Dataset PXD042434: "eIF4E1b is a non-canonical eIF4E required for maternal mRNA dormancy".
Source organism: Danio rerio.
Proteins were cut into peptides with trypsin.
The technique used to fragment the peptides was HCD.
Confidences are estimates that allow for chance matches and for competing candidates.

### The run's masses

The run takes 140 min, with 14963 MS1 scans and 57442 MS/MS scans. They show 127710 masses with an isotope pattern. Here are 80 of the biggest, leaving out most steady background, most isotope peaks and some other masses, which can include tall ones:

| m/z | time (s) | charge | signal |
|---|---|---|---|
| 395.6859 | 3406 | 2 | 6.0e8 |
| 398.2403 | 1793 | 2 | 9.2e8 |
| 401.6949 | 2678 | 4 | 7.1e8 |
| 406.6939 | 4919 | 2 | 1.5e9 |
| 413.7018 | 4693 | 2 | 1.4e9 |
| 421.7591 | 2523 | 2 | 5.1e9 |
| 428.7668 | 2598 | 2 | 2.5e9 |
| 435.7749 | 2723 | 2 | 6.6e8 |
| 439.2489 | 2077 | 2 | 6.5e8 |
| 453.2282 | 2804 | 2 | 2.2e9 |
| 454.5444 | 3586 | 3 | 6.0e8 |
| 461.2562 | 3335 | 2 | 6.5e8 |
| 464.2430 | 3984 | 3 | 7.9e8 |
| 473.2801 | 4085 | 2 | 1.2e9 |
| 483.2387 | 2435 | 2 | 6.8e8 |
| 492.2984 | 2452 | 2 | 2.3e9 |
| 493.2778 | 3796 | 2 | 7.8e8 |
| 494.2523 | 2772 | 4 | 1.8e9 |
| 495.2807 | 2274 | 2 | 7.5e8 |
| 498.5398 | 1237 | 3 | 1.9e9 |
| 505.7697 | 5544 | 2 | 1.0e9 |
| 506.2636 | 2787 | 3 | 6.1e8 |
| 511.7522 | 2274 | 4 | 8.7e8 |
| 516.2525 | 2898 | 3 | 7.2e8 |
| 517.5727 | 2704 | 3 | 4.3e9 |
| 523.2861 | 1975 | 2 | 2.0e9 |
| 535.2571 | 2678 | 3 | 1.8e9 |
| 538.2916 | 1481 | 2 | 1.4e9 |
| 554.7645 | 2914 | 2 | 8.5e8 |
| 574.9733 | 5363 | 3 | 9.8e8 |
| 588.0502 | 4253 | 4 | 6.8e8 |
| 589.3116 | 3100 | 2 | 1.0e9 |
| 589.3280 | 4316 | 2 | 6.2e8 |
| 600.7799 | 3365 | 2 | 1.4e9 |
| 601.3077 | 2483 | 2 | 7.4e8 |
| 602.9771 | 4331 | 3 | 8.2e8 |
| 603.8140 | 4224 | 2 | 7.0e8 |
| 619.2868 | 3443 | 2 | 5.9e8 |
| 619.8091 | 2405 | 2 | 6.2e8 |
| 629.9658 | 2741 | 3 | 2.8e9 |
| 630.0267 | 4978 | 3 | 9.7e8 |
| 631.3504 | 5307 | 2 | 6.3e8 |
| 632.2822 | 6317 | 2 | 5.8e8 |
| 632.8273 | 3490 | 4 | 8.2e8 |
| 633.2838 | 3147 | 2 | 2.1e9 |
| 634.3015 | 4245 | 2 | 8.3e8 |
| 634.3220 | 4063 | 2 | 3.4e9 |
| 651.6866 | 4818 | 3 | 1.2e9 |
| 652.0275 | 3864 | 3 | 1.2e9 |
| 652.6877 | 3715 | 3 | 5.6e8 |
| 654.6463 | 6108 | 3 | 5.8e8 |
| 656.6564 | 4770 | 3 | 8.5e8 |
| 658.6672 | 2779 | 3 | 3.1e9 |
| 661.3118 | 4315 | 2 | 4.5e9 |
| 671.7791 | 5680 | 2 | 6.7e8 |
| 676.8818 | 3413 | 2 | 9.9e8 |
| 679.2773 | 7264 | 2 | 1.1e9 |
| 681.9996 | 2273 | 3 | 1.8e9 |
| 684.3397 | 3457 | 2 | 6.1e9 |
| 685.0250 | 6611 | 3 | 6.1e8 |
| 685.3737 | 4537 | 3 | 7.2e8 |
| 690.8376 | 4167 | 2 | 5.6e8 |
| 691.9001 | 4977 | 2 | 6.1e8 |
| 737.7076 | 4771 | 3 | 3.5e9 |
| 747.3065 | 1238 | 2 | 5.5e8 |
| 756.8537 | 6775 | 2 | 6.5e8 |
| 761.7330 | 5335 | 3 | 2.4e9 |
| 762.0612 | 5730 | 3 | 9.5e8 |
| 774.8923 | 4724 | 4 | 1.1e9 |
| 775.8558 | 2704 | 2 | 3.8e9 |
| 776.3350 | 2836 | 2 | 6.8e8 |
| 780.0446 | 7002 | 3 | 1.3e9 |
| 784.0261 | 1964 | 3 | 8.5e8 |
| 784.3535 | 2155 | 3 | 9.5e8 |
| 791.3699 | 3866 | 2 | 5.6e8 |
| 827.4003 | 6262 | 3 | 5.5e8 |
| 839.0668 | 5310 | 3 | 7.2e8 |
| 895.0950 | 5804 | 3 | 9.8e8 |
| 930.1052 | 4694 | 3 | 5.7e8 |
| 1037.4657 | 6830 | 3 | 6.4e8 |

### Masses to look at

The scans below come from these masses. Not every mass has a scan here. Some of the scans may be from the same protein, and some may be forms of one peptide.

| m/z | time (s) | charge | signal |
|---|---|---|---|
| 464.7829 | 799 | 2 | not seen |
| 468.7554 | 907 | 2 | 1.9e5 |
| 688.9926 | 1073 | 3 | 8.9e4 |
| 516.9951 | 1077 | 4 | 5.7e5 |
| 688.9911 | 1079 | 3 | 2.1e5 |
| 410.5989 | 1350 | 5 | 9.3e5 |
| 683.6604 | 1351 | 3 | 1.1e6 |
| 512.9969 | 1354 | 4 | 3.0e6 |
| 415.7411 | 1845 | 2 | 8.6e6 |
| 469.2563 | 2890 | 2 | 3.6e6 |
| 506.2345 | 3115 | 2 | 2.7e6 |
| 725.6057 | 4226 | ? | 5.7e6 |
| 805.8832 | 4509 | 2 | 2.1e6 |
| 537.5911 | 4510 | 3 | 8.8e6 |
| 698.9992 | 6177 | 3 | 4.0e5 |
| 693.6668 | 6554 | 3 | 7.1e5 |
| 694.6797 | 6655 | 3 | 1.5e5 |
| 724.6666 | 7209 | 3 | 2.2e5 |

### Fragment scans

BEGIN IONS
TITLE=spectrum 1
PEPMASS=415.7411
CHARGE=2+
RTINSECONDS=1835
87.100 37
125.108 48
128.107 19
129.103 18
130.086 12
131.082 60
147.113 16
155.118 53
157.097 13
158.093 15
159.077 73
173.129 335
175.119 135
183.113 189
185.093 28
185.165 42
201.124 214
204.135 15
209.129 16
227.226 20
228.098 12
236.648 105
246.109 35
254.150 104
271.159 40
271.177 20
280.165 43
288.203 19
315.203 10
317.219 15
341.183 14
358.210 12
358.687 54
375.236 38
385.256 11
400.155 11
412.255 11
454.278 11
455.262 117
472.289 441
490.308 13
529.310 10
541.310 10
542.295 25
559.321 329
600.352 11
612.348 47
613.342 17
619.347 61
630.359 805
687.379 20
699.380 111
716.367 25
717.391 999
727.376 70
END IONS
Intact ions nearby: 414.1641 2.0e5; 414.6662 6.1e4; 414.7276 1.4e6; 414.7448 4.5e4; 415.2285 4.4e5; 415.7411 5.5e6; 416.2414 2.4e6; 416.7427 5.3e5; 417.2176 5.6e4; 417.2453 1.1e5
Assignments: no assignments
Proposed sequence: no reliable match

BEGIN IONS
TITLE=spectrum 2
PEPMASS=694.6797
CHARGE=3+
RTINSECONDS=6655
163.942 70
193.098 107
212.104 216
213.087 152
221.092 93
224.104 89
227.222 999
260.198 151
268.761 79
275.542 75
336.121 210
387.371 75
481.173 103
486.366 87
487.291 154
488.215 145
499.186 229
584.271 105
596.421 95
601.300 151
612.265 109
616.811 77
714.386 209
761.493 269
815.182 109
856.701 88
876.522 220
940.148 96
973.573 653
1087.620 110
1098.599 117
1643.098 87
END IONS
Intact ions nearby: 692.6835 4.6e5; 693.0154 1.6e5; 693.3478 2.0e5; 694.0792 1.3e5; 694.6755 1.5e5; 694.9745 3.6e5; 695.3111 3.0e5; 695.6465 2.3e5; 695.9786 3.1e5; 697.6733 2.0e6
Assignments: a2 at 193.098; internal PN at 212.104; internal PD at 213.087; b2 at 221.092; y2 at 260.198; internal GYD at 336.121; b4-H2O at 481.173; y4 at 486.366; y8++ at 487.291; internal PDFQ at 488.215; b4 at 499.186; a5 at 584.271; internal PDFQL at 601.300; b5 at 612.265; internal PDFQLL at 714.386; y6 at 761.493; y7 at 876.522; y8 at 973.573; y9 at 1087.620
Proposed sequence: YGYDLNDGPNPDFQLLLK [very high, 99%]

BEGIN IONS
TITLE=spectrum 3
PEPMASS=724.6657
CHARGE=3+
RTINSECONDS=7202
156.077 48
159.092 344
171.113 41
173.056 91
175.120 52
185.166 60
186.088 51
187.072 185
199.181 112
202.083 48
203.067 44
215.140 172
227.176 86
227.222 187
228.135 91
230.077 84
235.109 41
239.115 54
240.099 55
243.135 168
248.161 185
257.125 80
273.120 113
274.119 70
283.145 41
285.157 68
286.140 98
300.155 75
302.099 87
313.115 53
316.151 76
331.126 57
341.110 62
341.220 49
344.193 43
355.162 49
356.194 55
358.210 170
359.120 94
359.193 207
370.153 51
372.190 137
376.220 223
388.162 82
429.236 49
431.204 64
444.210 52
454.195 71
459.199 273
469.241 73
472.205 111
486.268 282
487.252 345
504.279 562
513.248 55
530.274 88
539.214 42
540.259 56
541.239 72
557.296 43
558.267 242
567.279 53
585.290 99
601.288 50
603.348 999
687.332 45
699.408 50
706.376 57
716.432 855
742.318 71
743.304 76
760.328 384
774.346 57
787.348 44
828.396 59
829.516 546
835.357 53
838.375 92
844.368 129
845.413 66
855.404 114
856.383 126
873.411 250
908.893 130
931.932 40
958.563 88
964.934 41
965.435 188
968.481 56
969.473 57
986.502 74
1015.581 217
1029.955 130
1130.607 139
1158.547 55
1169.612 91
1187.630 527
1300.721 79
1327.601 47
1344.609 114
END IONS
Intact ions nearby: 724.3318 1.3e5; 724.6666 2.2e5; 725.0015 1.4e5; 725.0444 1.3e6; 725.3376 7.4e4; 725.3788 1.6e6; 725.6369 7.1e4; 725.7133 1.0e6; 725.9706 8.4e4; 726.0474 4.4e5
Assignments: no assignments
Proposed sequence: unknown
Several fragments fit a peptide of similar m/z: WSNAVSDILGDGELLVQQTK (3+, m/z 725.04): y2 at 248.161; b2 at 274.119; y3 at 376.220; b3 at 388.162; b4 at 459.199; y4 at 504.279; b5 at 558.267; y5 at 603.348; y6 at 716.432; b7 at 760.328; y7 at 829.516; b8 at 873.411; y8 at 958.563; y9 at 1015.581; y10 at 1130.607; b11 at 1158.547; y11 at 1187.630; b13 at 1344.609

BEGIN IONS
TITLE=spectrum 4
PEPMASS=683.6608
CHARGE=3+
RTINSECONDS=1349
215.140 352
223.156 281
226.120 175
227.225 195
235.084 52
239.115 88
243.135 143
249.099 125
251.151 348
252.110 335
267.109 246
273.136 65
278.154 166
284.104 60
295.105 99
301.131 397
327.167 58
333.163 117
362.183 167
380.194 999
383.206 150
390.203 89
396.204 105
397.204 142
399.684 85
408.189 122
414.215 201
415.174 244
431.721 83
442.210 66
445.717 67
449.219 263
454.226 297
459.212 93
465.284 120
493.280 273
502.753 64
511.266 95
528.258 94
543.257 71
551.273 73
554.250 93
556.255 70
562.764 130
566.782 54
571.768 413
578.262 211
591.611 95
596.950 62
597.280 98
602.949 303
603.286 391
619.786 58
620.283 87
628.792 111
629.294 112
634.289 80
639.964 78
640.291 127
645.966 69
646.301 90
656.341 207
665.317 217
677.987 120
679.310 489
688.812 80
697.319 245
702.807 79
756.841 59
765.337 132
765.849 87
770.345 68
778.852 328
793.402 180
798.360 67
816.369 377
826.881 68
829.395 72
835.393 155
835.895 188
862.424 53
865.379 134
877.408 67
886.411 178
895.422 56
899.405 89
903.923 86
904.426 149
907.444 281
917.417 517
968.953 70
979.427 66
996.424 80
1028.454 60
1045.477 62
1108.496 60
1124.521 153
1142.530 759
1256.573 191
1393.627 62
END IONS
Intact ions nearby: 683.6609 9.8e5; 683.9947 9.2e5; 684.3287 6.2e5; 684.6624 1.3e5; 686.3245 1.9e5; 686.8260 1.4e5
Assignments: a2 at 215.140; internal HL-CO at 223.156; internal PQ at 226.120; internal TH at 239.115; b2 at 243.135; internal EH-H2O at 249.099; internal HL at 251.151; internal HN at 252.110; internal EH at 267.109; internal YH-CO at 273.136; y2 at 278.154; internal YH at 301.131; internal PQT at 327.167; b3-H2O at 362.183; b3 at 380.194; b6++ at 397.204; y7-H2O++ at 399.684; internal HLY at 414.215; internal YHN at 415.174; b7-NH3++ at 445.717; y4 at 449.219; b7++ at 454.226; y8++ at 459.212; a4 at 465.284; b4 at 493.280; b8++ at 502.753; internal LYHN at 528.258; internal EHLY at 543.257; internal HLYH at 551.273; y10-H2O++ at 562.764; b9++ at 566.782; y10++ at 571.768; y5 at 578.262; y15+++ at 602.949; y15+++ iso1 at 603.286; y11-H2O++ at 619.786; y11-NH3++ at 620.283; y11++ at 628.792; y11++ iso1 at 629.294; y16+++ at 645.966; y16+++ iso1 at 646.301; b5 at 656.341; prec-NH3+++ at 677.987; y6 at 679.310; y12-NH3++ at 688.812; y12++ at 697.319; y13-NH3++ at 770.345; y13++ at 778.852; b6 at 793.402; y7-H2O at 798.360; y7 at 816.369; y14-NH3++ at 826.881; b14++ at 829.395; y14++ at 835.393; y14++ iso1 at 835.895; b15-H2O++ at 877.408; b15++ at 886.411; y8-H2O at 899.405; y15++ at 903.923; y15++ iso1 at 904.426; b7 at 907.444; y8 at 917.417; y9-NH3 at 1028.454; y9 at 1045.477; y10-H2O at 1124.521; y10 at 1142.530; y11 at 1256.573; y12 at 1393.627
Proposed sequence: IEHLYHNPQTHTEGNMK [very high, 99%]

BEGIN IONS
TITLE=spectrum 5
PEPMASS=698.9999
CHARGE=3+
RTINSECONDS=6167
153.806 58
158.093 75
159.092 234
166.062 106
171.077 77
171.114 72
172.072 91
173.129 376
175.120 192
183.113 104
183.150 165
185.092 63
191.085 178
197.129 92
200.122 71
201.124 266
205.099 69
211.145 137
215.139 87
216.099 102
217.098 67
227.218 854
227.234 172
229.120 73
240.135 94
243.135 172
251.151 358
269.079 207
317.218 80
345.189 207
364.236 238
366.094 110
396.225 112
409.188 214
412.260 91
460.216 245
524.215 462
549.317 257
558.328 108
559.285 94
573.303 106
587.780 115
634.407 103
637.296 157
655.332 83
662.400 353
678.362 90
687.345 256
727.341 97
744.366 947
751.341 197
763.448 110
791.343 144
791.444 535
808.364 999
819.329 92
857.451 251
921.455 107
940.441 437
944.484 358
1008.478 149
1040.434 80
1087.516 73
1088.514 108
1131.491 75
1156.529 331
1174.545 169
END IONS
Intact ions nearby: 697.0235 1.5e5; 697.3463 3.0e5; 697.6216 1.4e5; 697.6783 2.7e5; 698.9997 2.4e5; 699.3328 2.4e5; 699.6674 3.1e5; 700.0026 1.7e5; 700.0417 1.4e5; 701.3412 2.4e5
Assignments: y1-NH3 at 158.093; internal LG at 171.114; internal GN at 172.072; internal SL-CO at 173.129; y1 at 175.120; internal SL-H2O at 183.113; internal SL at 201.124; y3++ at 205.099; internal LE-CO at 215.139; internal LD at 229.120; internal LE at 243.135; b2 at 251.151; y3-CH4SO at 345.189; b3 at 364.236; b7++ at 396.225; y3 at 409.188; internal LGQL at 412.260; y4-CH4SO at 460.216; y4 at 524.215; b5 at 549.317; y5-CH4SO at 573.303; b10++ at 587.780; a6 at 634.407; y5 at 637.296; b6 at 662.400; y6-CH4SO at 687.345; y7-CH4SO at 744.366; y6 at 751.341; a7 at 763.448; y7-NH3 at 791.343; b7 at 791.444; y7 at 808.364; y8-CH4SO at 857.451; y8 at 921.455; b8 at 940.441; y9-CH4SO at 944.484; y9 at 1008.478; b9 at 1087.516; b10-H2O at 1156.529; b10 at 1174.545
Proposed sequence: IHLGQLEC[+45.9877]FSLGNLDSM[+15.9949]R [high, 90%]

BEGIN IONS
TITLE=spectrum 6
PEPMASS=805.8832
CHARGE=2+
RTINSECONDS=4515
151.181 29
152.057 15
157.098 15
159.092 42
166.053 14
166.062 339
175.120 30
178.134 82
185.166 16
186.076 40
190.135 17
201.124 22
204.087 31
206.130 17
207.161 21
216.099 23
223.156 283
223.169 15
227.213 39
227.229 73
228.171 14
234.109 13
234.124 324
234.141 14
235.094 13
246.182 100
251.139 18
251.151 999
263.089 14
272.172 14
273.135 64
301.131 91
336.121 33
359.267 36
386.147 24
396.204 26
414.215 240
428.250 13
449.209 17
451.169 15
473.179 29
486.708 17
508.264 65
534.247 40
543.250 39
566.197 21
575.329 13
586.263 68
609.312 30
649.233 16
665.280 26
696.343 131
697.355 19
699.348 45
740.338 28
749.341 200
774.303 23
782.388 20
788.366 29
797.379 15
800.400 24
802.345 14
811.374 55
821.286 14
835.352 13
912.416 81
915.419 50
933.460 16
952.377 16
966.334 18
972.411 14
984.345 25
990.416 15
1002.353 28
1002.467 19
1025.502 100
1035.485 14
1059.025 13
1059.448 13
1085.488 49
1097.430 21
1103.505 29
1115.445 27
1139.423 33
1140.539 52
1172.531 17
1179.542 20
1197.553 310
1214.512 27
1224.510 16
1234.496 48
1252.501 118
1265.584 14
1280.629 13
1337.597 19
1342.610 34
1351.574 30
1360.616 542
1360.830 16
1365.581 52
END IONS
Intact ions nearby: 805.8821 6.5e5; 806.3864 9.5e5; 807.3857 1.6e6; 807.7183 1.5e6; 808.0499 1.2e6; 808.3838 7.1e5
Assignments: a2 at 223.156; y2-H2O at 228.171; internal C[+45.9877]L-CO at 235.094; y2 at 246.182; b2 at 251.151; internal C[+45.9877]L at 263.089; internal HY-CO at 273.135; internal HY at 301.131; internal YGD at 336.121; y3 at 359.267; b3-H2O at 396.204; b3 at 414.215; b8-H2O++ at 449.209; internal STC[+45.9877]L at 451.169; internal HYGD at 473.179; y4 at 508.264; b10-H2O++ at 543.250; b5 at 586.263; y5 at 609.312; y6 at 696.343; b6 at 699.348; y13-H2O++ at 740.338; y13++ at 749.341; b7-H2O at 782.388; b7 at 800.400; y7 at 811.374; y8 at 912.416; b8 at 915.419; y9 at 1025.502; b10-H2O at 1085.488; b10 at 1103.505; y10 at 1140.539; y11-H2O at 1179.542; y11 at 1197.553; a11 at 1224.510; b11-H2O at 1234.496; b11 at 1252.501; a12 at 1337.597; y12-H2O at 1342.610; y12 at 1360.616; b12 at 1365.581
Proposed sequence: LHYGDLTDSTC[+45.9877]LVK [high, 90%]

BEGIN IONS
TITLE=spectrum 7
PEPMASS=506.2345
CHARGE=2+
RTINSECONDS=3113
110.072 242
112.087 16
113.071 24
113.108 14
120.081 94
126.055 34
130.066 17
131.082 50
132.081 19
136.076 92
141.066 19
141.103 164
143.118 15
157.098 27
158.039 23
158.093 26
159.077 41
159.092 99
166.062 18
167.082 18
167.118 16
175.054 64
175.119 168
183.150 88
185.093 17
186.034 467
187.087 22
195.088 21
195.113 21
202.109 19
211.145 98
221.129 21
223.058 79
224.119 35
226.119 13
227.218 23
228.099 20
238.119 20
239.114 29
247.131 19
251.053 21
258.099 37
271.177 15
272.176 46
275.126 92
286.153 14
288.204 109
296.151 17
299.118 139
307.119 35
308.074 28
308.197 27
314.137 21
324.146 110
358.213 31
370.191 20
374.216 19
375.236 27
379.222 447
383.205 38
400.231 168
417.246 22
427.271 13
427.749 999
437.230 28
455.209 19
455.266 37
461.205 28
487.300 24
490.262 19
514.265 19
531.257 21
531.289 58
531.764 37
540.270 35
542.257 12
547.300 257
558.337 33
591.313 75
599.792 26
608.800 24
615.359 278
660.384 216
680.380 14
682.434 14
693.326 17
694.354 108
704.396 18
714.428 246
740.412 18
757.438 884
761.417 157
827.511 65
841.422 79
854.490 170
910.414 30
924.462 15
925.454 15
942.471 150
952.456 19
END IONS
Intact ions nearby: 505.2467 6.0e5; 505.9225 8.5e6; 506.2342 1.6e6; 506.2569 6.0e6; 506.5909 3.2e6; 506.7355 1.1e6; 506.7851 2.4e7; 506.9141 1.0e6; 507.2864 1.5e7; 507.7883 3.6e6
Assignments: imm R-NH3 at 112.087; y1-NH3 at 158.093; y1 at 175.119; a2 at 223.058; b2 at 251.053; b3 at 308.074; y3-NH3 at 358.213; y3 at 375.236; y4 at 490.262; y5 at 591.313; y6 at 704.396; y7 at 761.417; y8 at 910.414
Proposed sequence: TC[+45.9877]GLTDTVR [high, 90%]
Probably co-isolated: ASPPLFPQR (2+, m/z 506.78): b2 at 159.077; y3 at 400.231; y4 at 547.300; y5 at 660.384; y6 at 757.438; y7 at 854.490

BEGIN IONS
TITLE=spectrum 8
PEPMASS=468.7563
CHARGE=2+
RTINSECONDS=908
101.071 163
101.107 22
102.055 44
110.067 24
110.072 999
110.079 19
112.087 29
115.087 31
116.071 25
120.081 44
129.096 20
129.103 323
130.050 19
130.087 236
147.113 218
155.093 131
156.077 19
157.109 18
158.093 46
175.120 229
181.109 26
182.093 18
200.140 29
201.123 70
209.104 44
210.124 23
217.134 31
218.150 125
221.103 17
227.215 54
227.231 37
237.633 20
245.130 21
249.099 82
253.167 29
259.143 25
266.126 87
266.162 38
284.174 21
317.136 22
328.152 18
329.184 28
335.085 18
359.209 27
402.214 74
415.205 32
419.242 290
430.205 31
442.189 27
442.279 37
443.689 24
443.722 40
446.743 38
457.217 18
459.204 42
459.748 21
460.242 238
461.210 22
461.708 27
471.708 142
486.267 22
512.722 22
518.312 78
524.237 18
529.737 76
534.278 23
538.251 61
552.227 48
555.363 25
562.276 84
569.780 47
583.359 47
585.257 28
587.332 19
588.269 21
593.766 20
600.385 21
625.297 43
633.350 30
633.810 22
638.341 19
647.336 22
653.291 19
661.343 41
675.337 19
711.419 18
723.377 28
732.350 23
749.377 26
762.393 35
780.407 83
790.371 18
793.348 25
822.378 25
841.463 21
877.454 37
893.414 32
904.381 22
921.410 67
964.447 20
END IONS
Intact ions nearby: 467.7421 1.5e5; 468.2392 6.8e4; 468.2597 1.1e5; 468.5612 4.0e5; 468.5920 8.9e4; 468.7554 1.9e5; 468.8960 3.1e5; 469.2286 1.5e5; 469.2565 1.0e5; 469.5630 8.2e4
Assignments: imm R-NH3 at 112.087; imm F at 120.081; y1-H2O at 157.109; y1-NH3 at 158.093; y1 at 175.120; y2-NH3 at 259.143; b4 at 415.205; prec-H2O++ at 459.748; prec-NH3++ at 460.242; a5 at 534.278; b5 at 562.276; a6 at 633.350; b6 at 661.343; y6 at 723.377; b7 at 762.393; y7 at 780.407
Proposed sequence: RGSNFVTR [very high, 99%]

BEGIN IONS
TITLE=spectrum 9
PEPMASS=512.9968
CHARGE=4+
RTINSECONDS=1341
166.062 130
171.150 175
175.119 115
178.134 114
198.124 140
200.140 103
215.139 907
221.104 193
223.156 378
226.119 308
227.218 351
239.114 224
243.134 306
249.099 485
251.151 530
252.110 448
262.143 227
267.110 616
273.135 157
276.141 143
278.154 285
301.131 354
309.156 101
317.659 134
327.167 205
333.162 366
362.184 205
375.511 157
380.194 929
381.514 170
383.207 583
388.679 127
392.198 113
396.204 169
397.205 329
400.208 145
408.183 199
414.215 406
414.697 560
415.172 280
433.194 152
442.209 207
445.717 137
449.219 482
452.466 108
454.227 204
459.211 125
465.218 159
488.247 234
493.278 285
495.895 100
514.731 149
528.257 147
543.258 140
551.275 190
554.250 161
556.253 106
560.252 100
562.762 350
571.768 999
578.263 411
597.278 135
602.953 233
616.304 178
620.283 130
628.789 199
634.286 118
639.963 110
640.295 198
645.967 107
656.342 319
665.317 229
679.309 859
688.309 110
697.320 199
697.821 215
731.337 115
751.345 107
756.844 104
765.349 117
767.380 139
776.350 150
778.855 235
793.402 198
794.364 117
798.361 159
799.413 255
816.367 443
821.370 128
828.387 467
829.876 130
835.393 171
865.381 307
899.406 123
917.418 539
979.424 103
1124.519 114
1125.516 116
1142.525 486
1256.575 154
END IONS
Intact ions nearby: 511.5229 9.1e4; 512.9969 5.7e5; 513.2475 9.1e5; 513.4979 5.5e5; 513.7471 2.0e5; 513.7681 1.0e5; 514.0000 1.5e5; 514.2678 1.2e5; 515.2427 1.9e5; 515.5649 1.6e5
The same neutral mass as scan 4, at another charge and at about the same time. Shared peaks include scan 4's y10++, y11, y11++, y12++, y13++, y14++, y15+++ and y16+++.
Assignments: internal PQ-CO at 198.124; a2 at 215.139; internal TH-H2O at 221.104; internal HL-CO at 223.156; internal PQ at 226.119; internal TH at 239.114; b2 at 243.134; internal EH-H2O at 249.099; internal HL at 251.151; internal HN at 252.110; internal EH at 267.110; internal YH-CO at 273.135; y2 at 278.154; internal YH at 301.131; internal PQT-H2O at 309.156; internal PQT at 327.167; b3-H2O at 362.184; b3 at 380.194; y10+++ at 381.514; y3 at 392.198; b6++ at 397.205; internal HLY at 414.215; internal YHN at 415.172; b7-NH3++ at 445.717; y4 at 449.219; y15++++ at 452.466; b7++ at 454.227; y8++ at 459.211; y12+++ at 465.218; b4 at 493.278; y9-NH3++ at 514.731; internal LYHN at 528.257; internal EHLY at 543.258; internal HLYH at 551.275; y5-H2O at 560.252; y10-H2O++ at 562.762; y10++ at 571.768; y5 at 578.263; y15+++ at 602.953; y11++ at 628.789; y16+++ at 645.967; b5 at 656.342; y6 at 679.309; y12-H2O++ at 688.309; y12++ at 697.320; y12++ iso1 at 697.821; y13++ at 778.855; b6 at 793.402; y7-H2O at 798.361; y7 at 816.367; y14++ at 835.393; y8-H2O at 899.406; y8 at 917.418; y10-H2O at 1124.519; y10-H2O iso1 at 1125.516; y10 at 1142.525; y11 at 1256.575
Proposed sequence: IEHLYHNPQTHTEGNMK [very high, 99%]

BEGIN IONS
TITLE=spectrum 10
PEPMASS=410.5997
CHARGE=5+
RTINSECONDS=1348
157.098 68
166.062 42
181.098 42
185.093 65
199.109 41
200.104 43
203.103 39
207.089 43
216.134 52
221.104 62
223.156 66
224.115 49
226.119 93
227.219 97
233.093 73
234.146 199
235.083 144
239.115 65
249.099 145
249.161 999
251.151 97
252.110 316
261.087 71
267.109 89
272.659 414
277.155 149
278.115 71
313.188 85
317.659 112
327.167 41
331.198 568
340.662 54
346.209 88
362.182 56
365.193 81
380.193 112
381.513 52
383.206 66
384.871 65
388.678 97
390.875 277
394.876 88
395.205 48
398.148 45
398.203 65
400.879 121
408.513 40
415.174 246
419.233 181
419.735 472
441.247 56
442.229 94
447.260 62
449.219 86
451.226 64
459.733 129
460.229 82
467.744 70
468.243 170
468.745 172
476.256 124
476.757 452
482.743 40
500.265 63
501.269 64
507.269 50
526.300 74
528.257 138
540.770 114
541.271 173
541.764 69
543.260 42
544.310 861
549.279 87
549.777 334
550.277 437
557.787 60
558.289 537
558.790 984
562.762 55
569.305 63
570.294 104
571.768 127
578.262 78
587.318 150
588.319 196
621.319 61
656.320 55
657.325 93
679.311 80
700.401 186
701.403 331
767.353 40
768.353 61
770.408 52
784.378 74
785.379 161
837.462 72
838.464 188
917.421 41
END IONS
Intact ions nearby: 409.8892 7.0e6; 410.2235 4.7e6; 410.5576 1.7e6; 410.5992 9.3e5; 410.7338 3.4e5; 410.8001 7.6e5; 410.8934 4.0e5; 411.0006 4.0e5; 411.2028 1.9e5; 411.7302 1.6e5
Same neutral mass as scan 4, at another charge and at about the same time. Recurring here: scan 4's b3, y4, y5, y6, y8 and y10++.
Assignments: b3-H2O at 362.182; b3 at 380.193; y10+++ at 381.513; y4 at 449.219; y10-H2O++ at 562.762; y10++ at 571.768; y5 at 578.262; y6 at 679.311; y8 at 917.421
Proposed sequence: IEHLYHNPQTHTEGNMK [high, 90%]

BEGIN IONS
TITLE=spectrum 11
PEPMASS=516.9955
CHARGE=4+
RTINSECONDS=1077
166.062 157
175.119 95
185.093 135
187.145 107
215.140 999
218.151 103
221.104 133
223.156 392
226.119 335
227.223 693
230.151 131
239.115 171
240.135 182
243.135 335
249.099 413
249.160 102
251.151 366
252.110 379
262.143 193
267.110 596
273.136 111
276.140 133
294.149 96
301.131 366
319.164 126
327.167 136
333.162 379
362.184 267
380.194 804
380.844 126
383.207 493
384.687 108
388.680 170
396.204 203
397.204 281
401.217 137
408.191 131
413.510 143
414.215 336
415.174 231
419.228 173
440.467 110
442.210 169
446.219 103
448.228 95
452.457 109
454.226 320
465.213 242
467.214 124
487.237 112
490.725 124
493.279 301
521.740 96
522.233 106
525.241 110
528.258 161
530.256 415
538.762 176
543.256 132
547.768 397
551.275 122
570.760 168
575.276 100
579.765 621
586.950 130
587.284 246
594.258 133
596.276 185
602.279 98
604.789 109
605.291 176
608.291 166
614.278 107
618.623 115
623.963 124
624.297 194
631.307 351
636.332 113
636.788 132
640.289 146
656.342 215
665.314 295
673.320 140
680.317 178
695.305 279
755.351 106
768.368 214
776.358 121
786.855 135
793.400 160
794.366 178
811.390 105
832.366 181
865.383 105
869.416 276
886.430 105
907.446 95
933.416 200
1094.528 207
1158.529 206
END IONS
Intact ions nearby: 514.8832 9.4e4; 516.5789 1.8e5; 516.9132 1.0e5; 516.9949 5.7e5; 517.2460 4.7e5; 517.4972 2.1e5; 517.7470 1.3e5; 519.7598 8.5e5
Against scan 10, this peptide measures about 15.99 Da heavier. Shared peaks include scan 10's b3. Shifted by that mass, divided by the ion's charge: scan 10's y4 to 465.213, y5 to 594.258, y6 to 695.305, y8 to 933.416, y10++ to 579.765.
Assignments: a2 at 215.140; y2-CH4SO at 230.151; b2 at 243.135; y2-H2O at 276.140; y2 at 294.149; internal PQT at 327.167; b3-H2O at 362.184; b3 at 380.194; b6++ at 397.204; y4-CH4SO at 401.217; y3 at 408.191; internal HLY at 414.215; internal YHN at 415.174; b7++ at 454.226; y4 at 465.213; y8++ at 467.214; b4 at 493.279; y9-H2O++ at 522.233; internal LYHN at 528.258; y5-CH4SO at 530.256; internal EHLY at 543.256; y10-CH4SO++ at 547.768; internal HLYH at 551.275; y10-H2O++ at 570.760; y10++ at 579.765; y5 at 594.258; y11-CH4SO++ at 604.789; y15+++ at 608.291; y6-CH4SO at 631.307; y11++ at 636.788; b16+++ at 640.289; b5 at 656.342; y6 at 695.305; y7-CH4SO at 768.368; y13++ at 786.855; b6 at 793.400; y7 at 832.366; y8-CH4SO at 869.416; b7 at 907.446; y8 at 933.416; y10-CH4SO at 1094.528; y10 at 1158.529
Proposed sequence: IEHLYHNPQTHTEGNM[+15.9949]K [very high, 99%]

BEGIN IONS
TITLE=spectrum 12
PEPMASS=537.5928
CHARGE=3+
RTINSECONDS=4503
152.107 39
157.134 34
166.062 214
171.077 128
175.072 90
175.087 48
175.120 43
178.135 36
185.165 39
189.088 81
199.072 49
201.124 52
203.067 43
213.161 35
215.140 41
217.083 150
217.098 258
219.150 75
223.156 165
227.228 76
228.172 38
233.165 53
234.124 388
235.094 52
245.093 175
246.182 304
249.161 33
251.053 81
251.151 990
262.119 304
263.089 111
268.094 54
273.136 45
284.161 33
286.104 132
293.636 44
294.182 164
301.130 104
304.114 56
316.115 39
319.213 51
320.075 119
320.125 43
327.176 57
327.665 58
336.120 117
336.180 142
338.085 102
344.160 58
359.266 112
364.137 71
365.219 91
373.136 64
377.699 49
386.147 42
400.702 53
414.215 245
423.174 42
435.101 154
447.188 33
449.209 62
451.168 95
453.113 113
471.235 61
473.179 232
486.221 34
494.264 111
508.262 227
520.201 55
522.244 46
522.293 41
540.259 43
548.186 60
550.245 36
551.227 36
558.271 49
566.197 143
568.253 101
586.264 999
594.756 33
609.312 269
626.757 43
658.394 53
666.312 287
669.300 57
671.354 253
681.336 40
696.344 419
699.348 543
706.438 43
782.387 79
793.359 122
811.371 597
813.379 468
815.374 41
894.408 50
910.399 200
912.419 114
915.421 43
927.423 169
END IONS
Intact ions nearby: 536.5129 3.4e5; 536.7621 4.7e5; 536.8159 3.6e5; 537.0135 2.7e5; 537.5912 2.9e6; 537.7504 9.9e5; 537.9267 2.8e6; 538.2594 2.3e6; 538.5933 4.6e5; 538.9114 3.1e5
Same neutral mass as scan 6, in a different charge state and at about the same time. Shared peaks include scan 6's b8, y2, y3, y4, y5, y6, y7 and y8.
Assignments: internal ST-H2O at 171.077; internal DS-CO at 175.072; internal LV-CO at 185.165; internal ST at 189.088; internal TD-H2O at 199.072; internal DS at 203.067; internal LV at 213.161; internal LT at 215.140; internal TD at 217.083; a2 at 223.156; y2-H2O at 228.172; internal C[+45.9877]L-CO at 235.094; y2 at 246.182; internal TC[+45.9877] at 251.053; b2 at 251.151; internal C[+45.9877]L at 263.089; internal HY-CO at 273.136; internal TDS-H2O at 286.104; b5++ at 293.636; internal HY at 301.130; internal TDS at 304.114; internal STC[+45.9877]-H2O at 320.075; internal YGD at 336.120; internal STC[+45.9877] at 338.085; y3 at 359.266; internal TC[+45.9877]L at 364.137; b7++ at 400.702; b3 at 414.215; b8-H2O++ at 449.209; internal STC[+45.9877]L at 451.168; internal DSTC[+45.9877] at 453.113; b4 at 471.235; internal HYGD at 473.179; y4 at 508.262; a5 at 558.271; b5-H2O at 568.253; b5 at 586.264; y5 at 609.312; b11++ at 626.757; a6 at 671.354; b6-H2O at 681.336; y6 at 696.344; b6 at 699.348; b7-H2O at 782.387; y7-H2O at 793.359; y7 at 811.371; y8-H2O at 894.408; y8 at 912.419; b8 at 915.421
Proposed sequence: LHYGDLTDSTC[+45.9877]LVK [high, 90%]
Probably co-isolated: FNFGDEAFK (2+, m/z 537.75): b2 at 262.119; y2 at 294.182; y3 at 365.219; y4 at 494.264; y6 at 666.312; y7 at 813.379; y8 at 927.423

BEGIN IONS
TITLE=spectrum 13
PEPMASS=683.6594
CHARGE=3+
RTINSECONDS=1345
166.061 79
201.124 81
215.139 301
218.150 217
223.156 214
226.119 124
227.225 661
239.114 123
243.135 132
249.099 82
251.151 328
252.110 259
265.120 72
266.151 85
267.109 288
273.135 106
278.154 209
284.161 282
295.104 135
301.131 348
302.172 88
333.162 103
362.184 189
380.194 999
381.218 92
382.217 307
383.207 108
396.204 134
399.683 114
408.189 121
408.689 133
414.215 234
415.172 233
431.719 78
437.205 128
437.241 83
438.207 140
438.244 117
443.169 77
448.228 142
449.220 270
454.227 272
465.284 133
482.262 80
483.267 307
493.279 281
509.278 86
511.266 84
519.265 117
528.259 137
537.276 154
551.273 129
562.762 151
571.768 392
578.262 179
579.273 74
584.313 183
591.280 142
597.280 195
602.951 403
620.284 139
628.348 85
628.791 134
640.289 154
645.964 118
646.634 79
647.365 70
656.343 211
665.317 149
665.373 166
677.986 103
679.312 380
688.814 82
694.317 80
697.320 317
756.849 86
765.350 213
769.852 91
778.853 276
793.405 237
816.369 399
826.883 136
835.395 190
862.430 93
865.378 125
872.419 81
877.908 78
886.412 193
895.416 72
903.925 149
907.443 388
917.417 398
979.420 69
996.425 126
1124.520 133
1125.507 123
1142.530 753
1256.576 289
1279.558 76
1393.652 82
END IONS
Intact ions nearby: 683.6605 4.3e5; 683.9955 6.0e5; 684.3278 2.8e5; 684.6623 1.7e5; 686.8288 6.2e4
Same neutral mass as scan 9, at another charge and at about the same time. Recurring here: scan 9's y10++, y11, y11++, y12++, y13++, y14++, y15+++ and y16+++.
Assignments: a2 at 215.139; internal HL-CO at 223.156; internal PQ at 226.119; internal TH at 239.114; b2 at 243.135; internal EH-H2O at 249.099; internal HL at 251.151; internal HN at 252.110; internal EH at 267.109; internal YH-CO at 273.135; y2 at 278.154; internal YH at 301.131; b3-H2O at 362.184; b3 at 380.194; y7-H2O++ at 399.683; y7++ at 408.689; internal HLY at 414.215; internal YHN at 415.172; y4 at 449.220; b7++ at 454.227; a4 at 465.284; b4 at 493.279; internal LYHN at 528.259; internal HLYH at 551.273; y10-H2O++ at 562.762; y10++ at 571.768; y5 at 578.262; y15+++ at 602.951; a5 at 628.348; y11++ at 628.791; y16+++ at 645.964; b5 at 656.343; prec-NH3+++ at 677.986; y6 at 679.312; y12-NH3++ at 688.814; internal PQTHTE at 694.317; y12++ at 697.320; y13-H2O++ at 769.852; y13++ at 778.853; b6 at 793.405; y7 at 816.369; y14-NH3++ at 826.883; y14++ at 835.395; b15-NH3++ at 877.908; b15++ at 886.412; y15-NH3++ at 895.416; y15++ at 903.925; b7 at 907.443; y8 at 917.417; y10-H2O at 1124.520; y10-NH3 at 1125.507; y10 at 1142.530; y11 at 1256.576
Proposed sequence: IEHLYHNPQTHTEGNMK [very high, 99%]

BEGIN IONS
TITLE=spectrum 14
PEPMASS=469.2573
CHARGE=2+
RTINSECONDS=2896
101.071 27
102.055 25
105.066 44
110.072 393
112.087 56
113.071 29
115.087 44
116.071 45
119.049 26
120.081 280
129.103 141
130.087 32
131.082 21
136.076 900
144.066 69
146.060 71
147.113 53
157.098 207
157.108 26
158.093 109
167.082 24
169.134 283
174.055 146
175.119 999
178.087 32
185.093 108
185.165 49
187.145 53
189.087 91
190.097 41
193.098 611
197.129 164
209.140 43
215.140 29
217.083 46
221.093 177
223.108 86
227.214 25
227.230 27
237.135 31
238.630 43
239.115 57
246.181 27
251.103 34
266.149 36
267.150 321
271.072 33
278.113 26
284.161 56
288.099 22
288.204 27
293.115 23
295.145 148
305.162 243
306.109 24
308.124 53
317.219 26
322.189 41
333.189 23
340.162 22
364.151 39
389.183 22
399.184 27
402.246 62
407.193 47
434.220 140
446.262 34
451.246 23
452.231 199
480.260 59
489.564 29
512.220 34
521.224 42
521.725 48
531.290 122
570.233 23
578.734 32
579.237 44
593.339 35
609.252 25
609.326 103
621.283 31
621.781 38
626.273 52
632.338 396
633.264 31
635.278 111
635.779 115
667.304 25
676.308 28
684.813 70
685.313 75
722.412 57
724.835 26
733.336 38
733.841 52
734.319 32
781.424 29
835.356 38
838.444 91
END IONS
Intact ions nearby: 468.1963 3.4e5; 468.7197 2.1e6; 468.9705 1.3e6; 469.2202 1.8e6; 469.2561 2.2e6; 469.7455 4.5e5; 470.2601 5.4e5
Assignments: imm R-NH3 at 112.087; imm F at 120.081; a2 at 129.103; b2 at 157.098; y1-H2O at 157.108; y1-NH3 at 158.093; y1 at 175.119; y3 at 333.189; y4 at 480.260; y5 at 593.339; y7 at 781.424; y8 at 838.444
Proposed sequence: VGSTIFGTR [low, 55%]

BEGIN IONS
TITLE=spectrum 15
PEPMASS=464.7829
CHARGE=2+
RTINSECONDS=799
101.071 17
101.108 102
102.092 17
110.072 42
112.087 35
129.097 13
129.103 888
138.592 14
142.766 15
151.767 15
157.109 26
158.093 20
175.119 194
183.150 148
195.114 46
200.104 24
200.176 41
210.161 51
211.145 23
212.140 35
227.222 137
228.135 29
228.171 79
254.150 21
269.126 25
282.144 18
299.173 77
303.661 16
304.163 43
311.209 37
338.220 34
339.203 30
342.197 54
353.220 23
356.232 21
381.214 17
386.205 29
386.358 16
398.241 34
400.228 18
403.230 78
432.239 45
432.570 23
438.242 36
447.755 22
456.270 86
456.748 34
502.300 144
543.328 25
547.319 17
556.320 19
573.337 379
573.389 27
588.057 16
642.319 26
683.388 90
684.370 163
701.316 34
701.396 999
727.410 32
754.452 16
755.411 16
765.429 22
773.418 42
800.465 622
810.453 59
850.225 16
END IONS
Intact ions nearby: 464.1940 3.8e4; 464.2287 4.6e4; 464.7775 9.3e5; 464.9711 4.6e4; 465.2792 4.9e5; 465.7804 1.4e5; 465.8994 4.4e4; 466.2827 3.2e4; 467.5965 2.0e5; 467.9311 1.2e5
Assignments: imm Q at 101.071; a1 at 101.108; imm R-NH3 at 112.087; y1-H2O at 157.109; y1-NH3 at 158.093; y1 at 175.119; internal QA at 200.104; a2 at 200.176; b2-H2O at 210.161; b2-NH3 at 211.145; internal VQ at 228.135; b2 at 228.171; internal VQA at 299.173; y2 at 304.163; b3-H2O at 338.220; b3-NH3 at 339.203; y6-H2O++ at 342.197; b3 at 356.232; y3-NH3 at 386.205; internal VQAV at 398.241; y3 at 403.230; prec-NH3++ at 456.270; y4 at 502.300; y5 at 573.337; y6-H2O at 683.388; y6-NH3 at 684.370; y6 at 701.396; b7 at 754.452; y7 at 800.465
Proposed sequence: KVQAVVER [very high, 99%]

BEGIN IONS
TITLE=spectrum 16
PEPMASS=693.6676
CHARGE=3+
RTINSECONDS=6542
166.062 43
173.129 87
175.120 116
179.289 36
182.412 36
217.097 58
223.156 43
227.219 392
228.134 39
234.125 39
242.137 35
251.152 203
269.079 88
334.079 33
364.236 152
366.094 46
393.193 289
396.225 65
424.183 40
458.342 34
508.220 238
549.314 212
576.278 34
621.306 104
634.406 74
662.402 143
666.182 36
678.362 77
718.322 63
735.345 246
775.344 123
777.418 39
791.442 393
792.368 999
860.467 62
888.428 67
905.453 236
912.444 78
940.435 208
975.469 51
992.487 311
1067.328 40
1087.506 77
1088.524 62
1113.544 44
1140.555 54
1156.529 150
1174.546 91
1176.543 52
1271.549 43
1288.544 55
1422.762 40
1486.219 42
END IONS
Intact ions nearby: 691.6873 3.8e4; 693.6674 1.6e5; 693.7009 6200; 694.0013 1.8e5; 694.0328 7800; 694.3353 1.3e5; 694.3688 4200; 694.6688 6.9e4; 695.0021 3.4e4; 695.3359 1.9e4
Against scan 5, this peptide measures about 16.00 Da lighter. The peaks in common include scan 5's b5, b6, b7, b7++, b8, b9, b10 and y1. Shifted by that mass: scan 5's y3 to 393.193, y4 to 508.220, y5 to 621.306, y6 to 735.345, y7 to 792.368.
Assignments: y1 at 175.120; a2 at 223.156; internal NL at 228.134; b2 at 251.152; b3 at 364.236; y3 at 393.193; b7++ at 396.225; y4 at 508.220; b5 at 549.314; y5 at 621.306; a6 at 634.406; b6 at 662.402; y6-NH3 at 718.322; y6 at 735.345; y7-NH3 at 775.344; b7 at 791.442; y7 at 792.368; y8-NH3 at 888.428; y8 at 905.453; a8 at 912.444; b8 at 940.435; y9-NH3 at 975.469; y9 at 992.487; b9 at 1087.506; b10-H2O at 1156.529; b10 at 1174.546; y11 at 1288.544
Proposed sequence: IHLGQLEC[+45.9877]FSLGNLDSMR [high, 90%]

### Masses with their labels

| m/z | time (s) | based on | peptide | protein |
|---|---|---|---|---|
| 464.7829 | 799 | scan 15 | KVQAVVER | plpbp |
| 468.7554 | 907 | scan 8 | RGSNFVTR | gmds |
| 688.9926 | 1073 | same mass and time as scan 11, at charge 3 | IEHLYHNPQTHTEGNM[+15.9949]K | gmds |
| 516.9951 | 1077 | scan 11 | IEHLYHNPQTHTEGNM[+15.9949]K | gmds |
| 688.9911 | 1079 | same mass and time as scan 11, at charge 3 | IEHLYHNPQTHTEGNM[+15.9949]K | gmds |
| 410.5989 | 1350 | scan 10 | IEHLYHNPQTHTEGNMK | gmds |
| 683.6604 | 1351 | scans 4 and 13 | IEHLYHNPQTHTEGNMK | gmds |
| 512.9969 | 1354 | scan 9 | IEHLYHNPQTHTEGNMK | gmds |
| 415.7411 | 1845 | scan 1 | unlabelled | - |
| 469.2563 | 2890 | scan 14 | VGSTIFGTR (uncertain) | plpbp, if the peptide is right |
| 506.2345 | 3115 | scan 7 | TC[+45.9877]GLTDTVR | gmds |
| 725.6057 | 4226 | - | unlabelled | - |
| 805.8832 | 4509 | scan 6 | LHYGDLTDSTC[+45.9877]LVK | gmds |
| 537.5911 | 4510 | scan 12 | LHYGDLTDSTC[+45.9877]LVK | gmds |
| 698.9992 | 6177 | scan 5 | IHLGQLEC[+45.9877]FSLGNLDSM[+15.9949]R | gmds |
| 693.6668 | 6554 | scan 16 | IHLGQLEC[+45.9877]FSLGNLDSMR | gmds |
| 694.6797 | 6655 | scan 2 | YGYDLNDGPNPDFQLLLK | plpbp |
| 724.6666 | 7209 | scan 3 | unlabelled | - |

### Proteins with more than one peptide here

- Scans 2 and 15: 2 peptides of Pyridoxal phosphate homeostasis protein (plpbp, B1H1M3). These scans cover residues 14-21 and 186-203 of its 283 residues. Scan 14 may belong here too.
- Scans 4, 5, 6, 7, 8, 9, 10, 11, 12, 13 and 16: 5 peptides of GDP-mannose 4,6 dehydratase (gmds, Q1LVF8). These scans cover residues 63-93, 139-147, 212-219 and 228-245 of its 370 residues.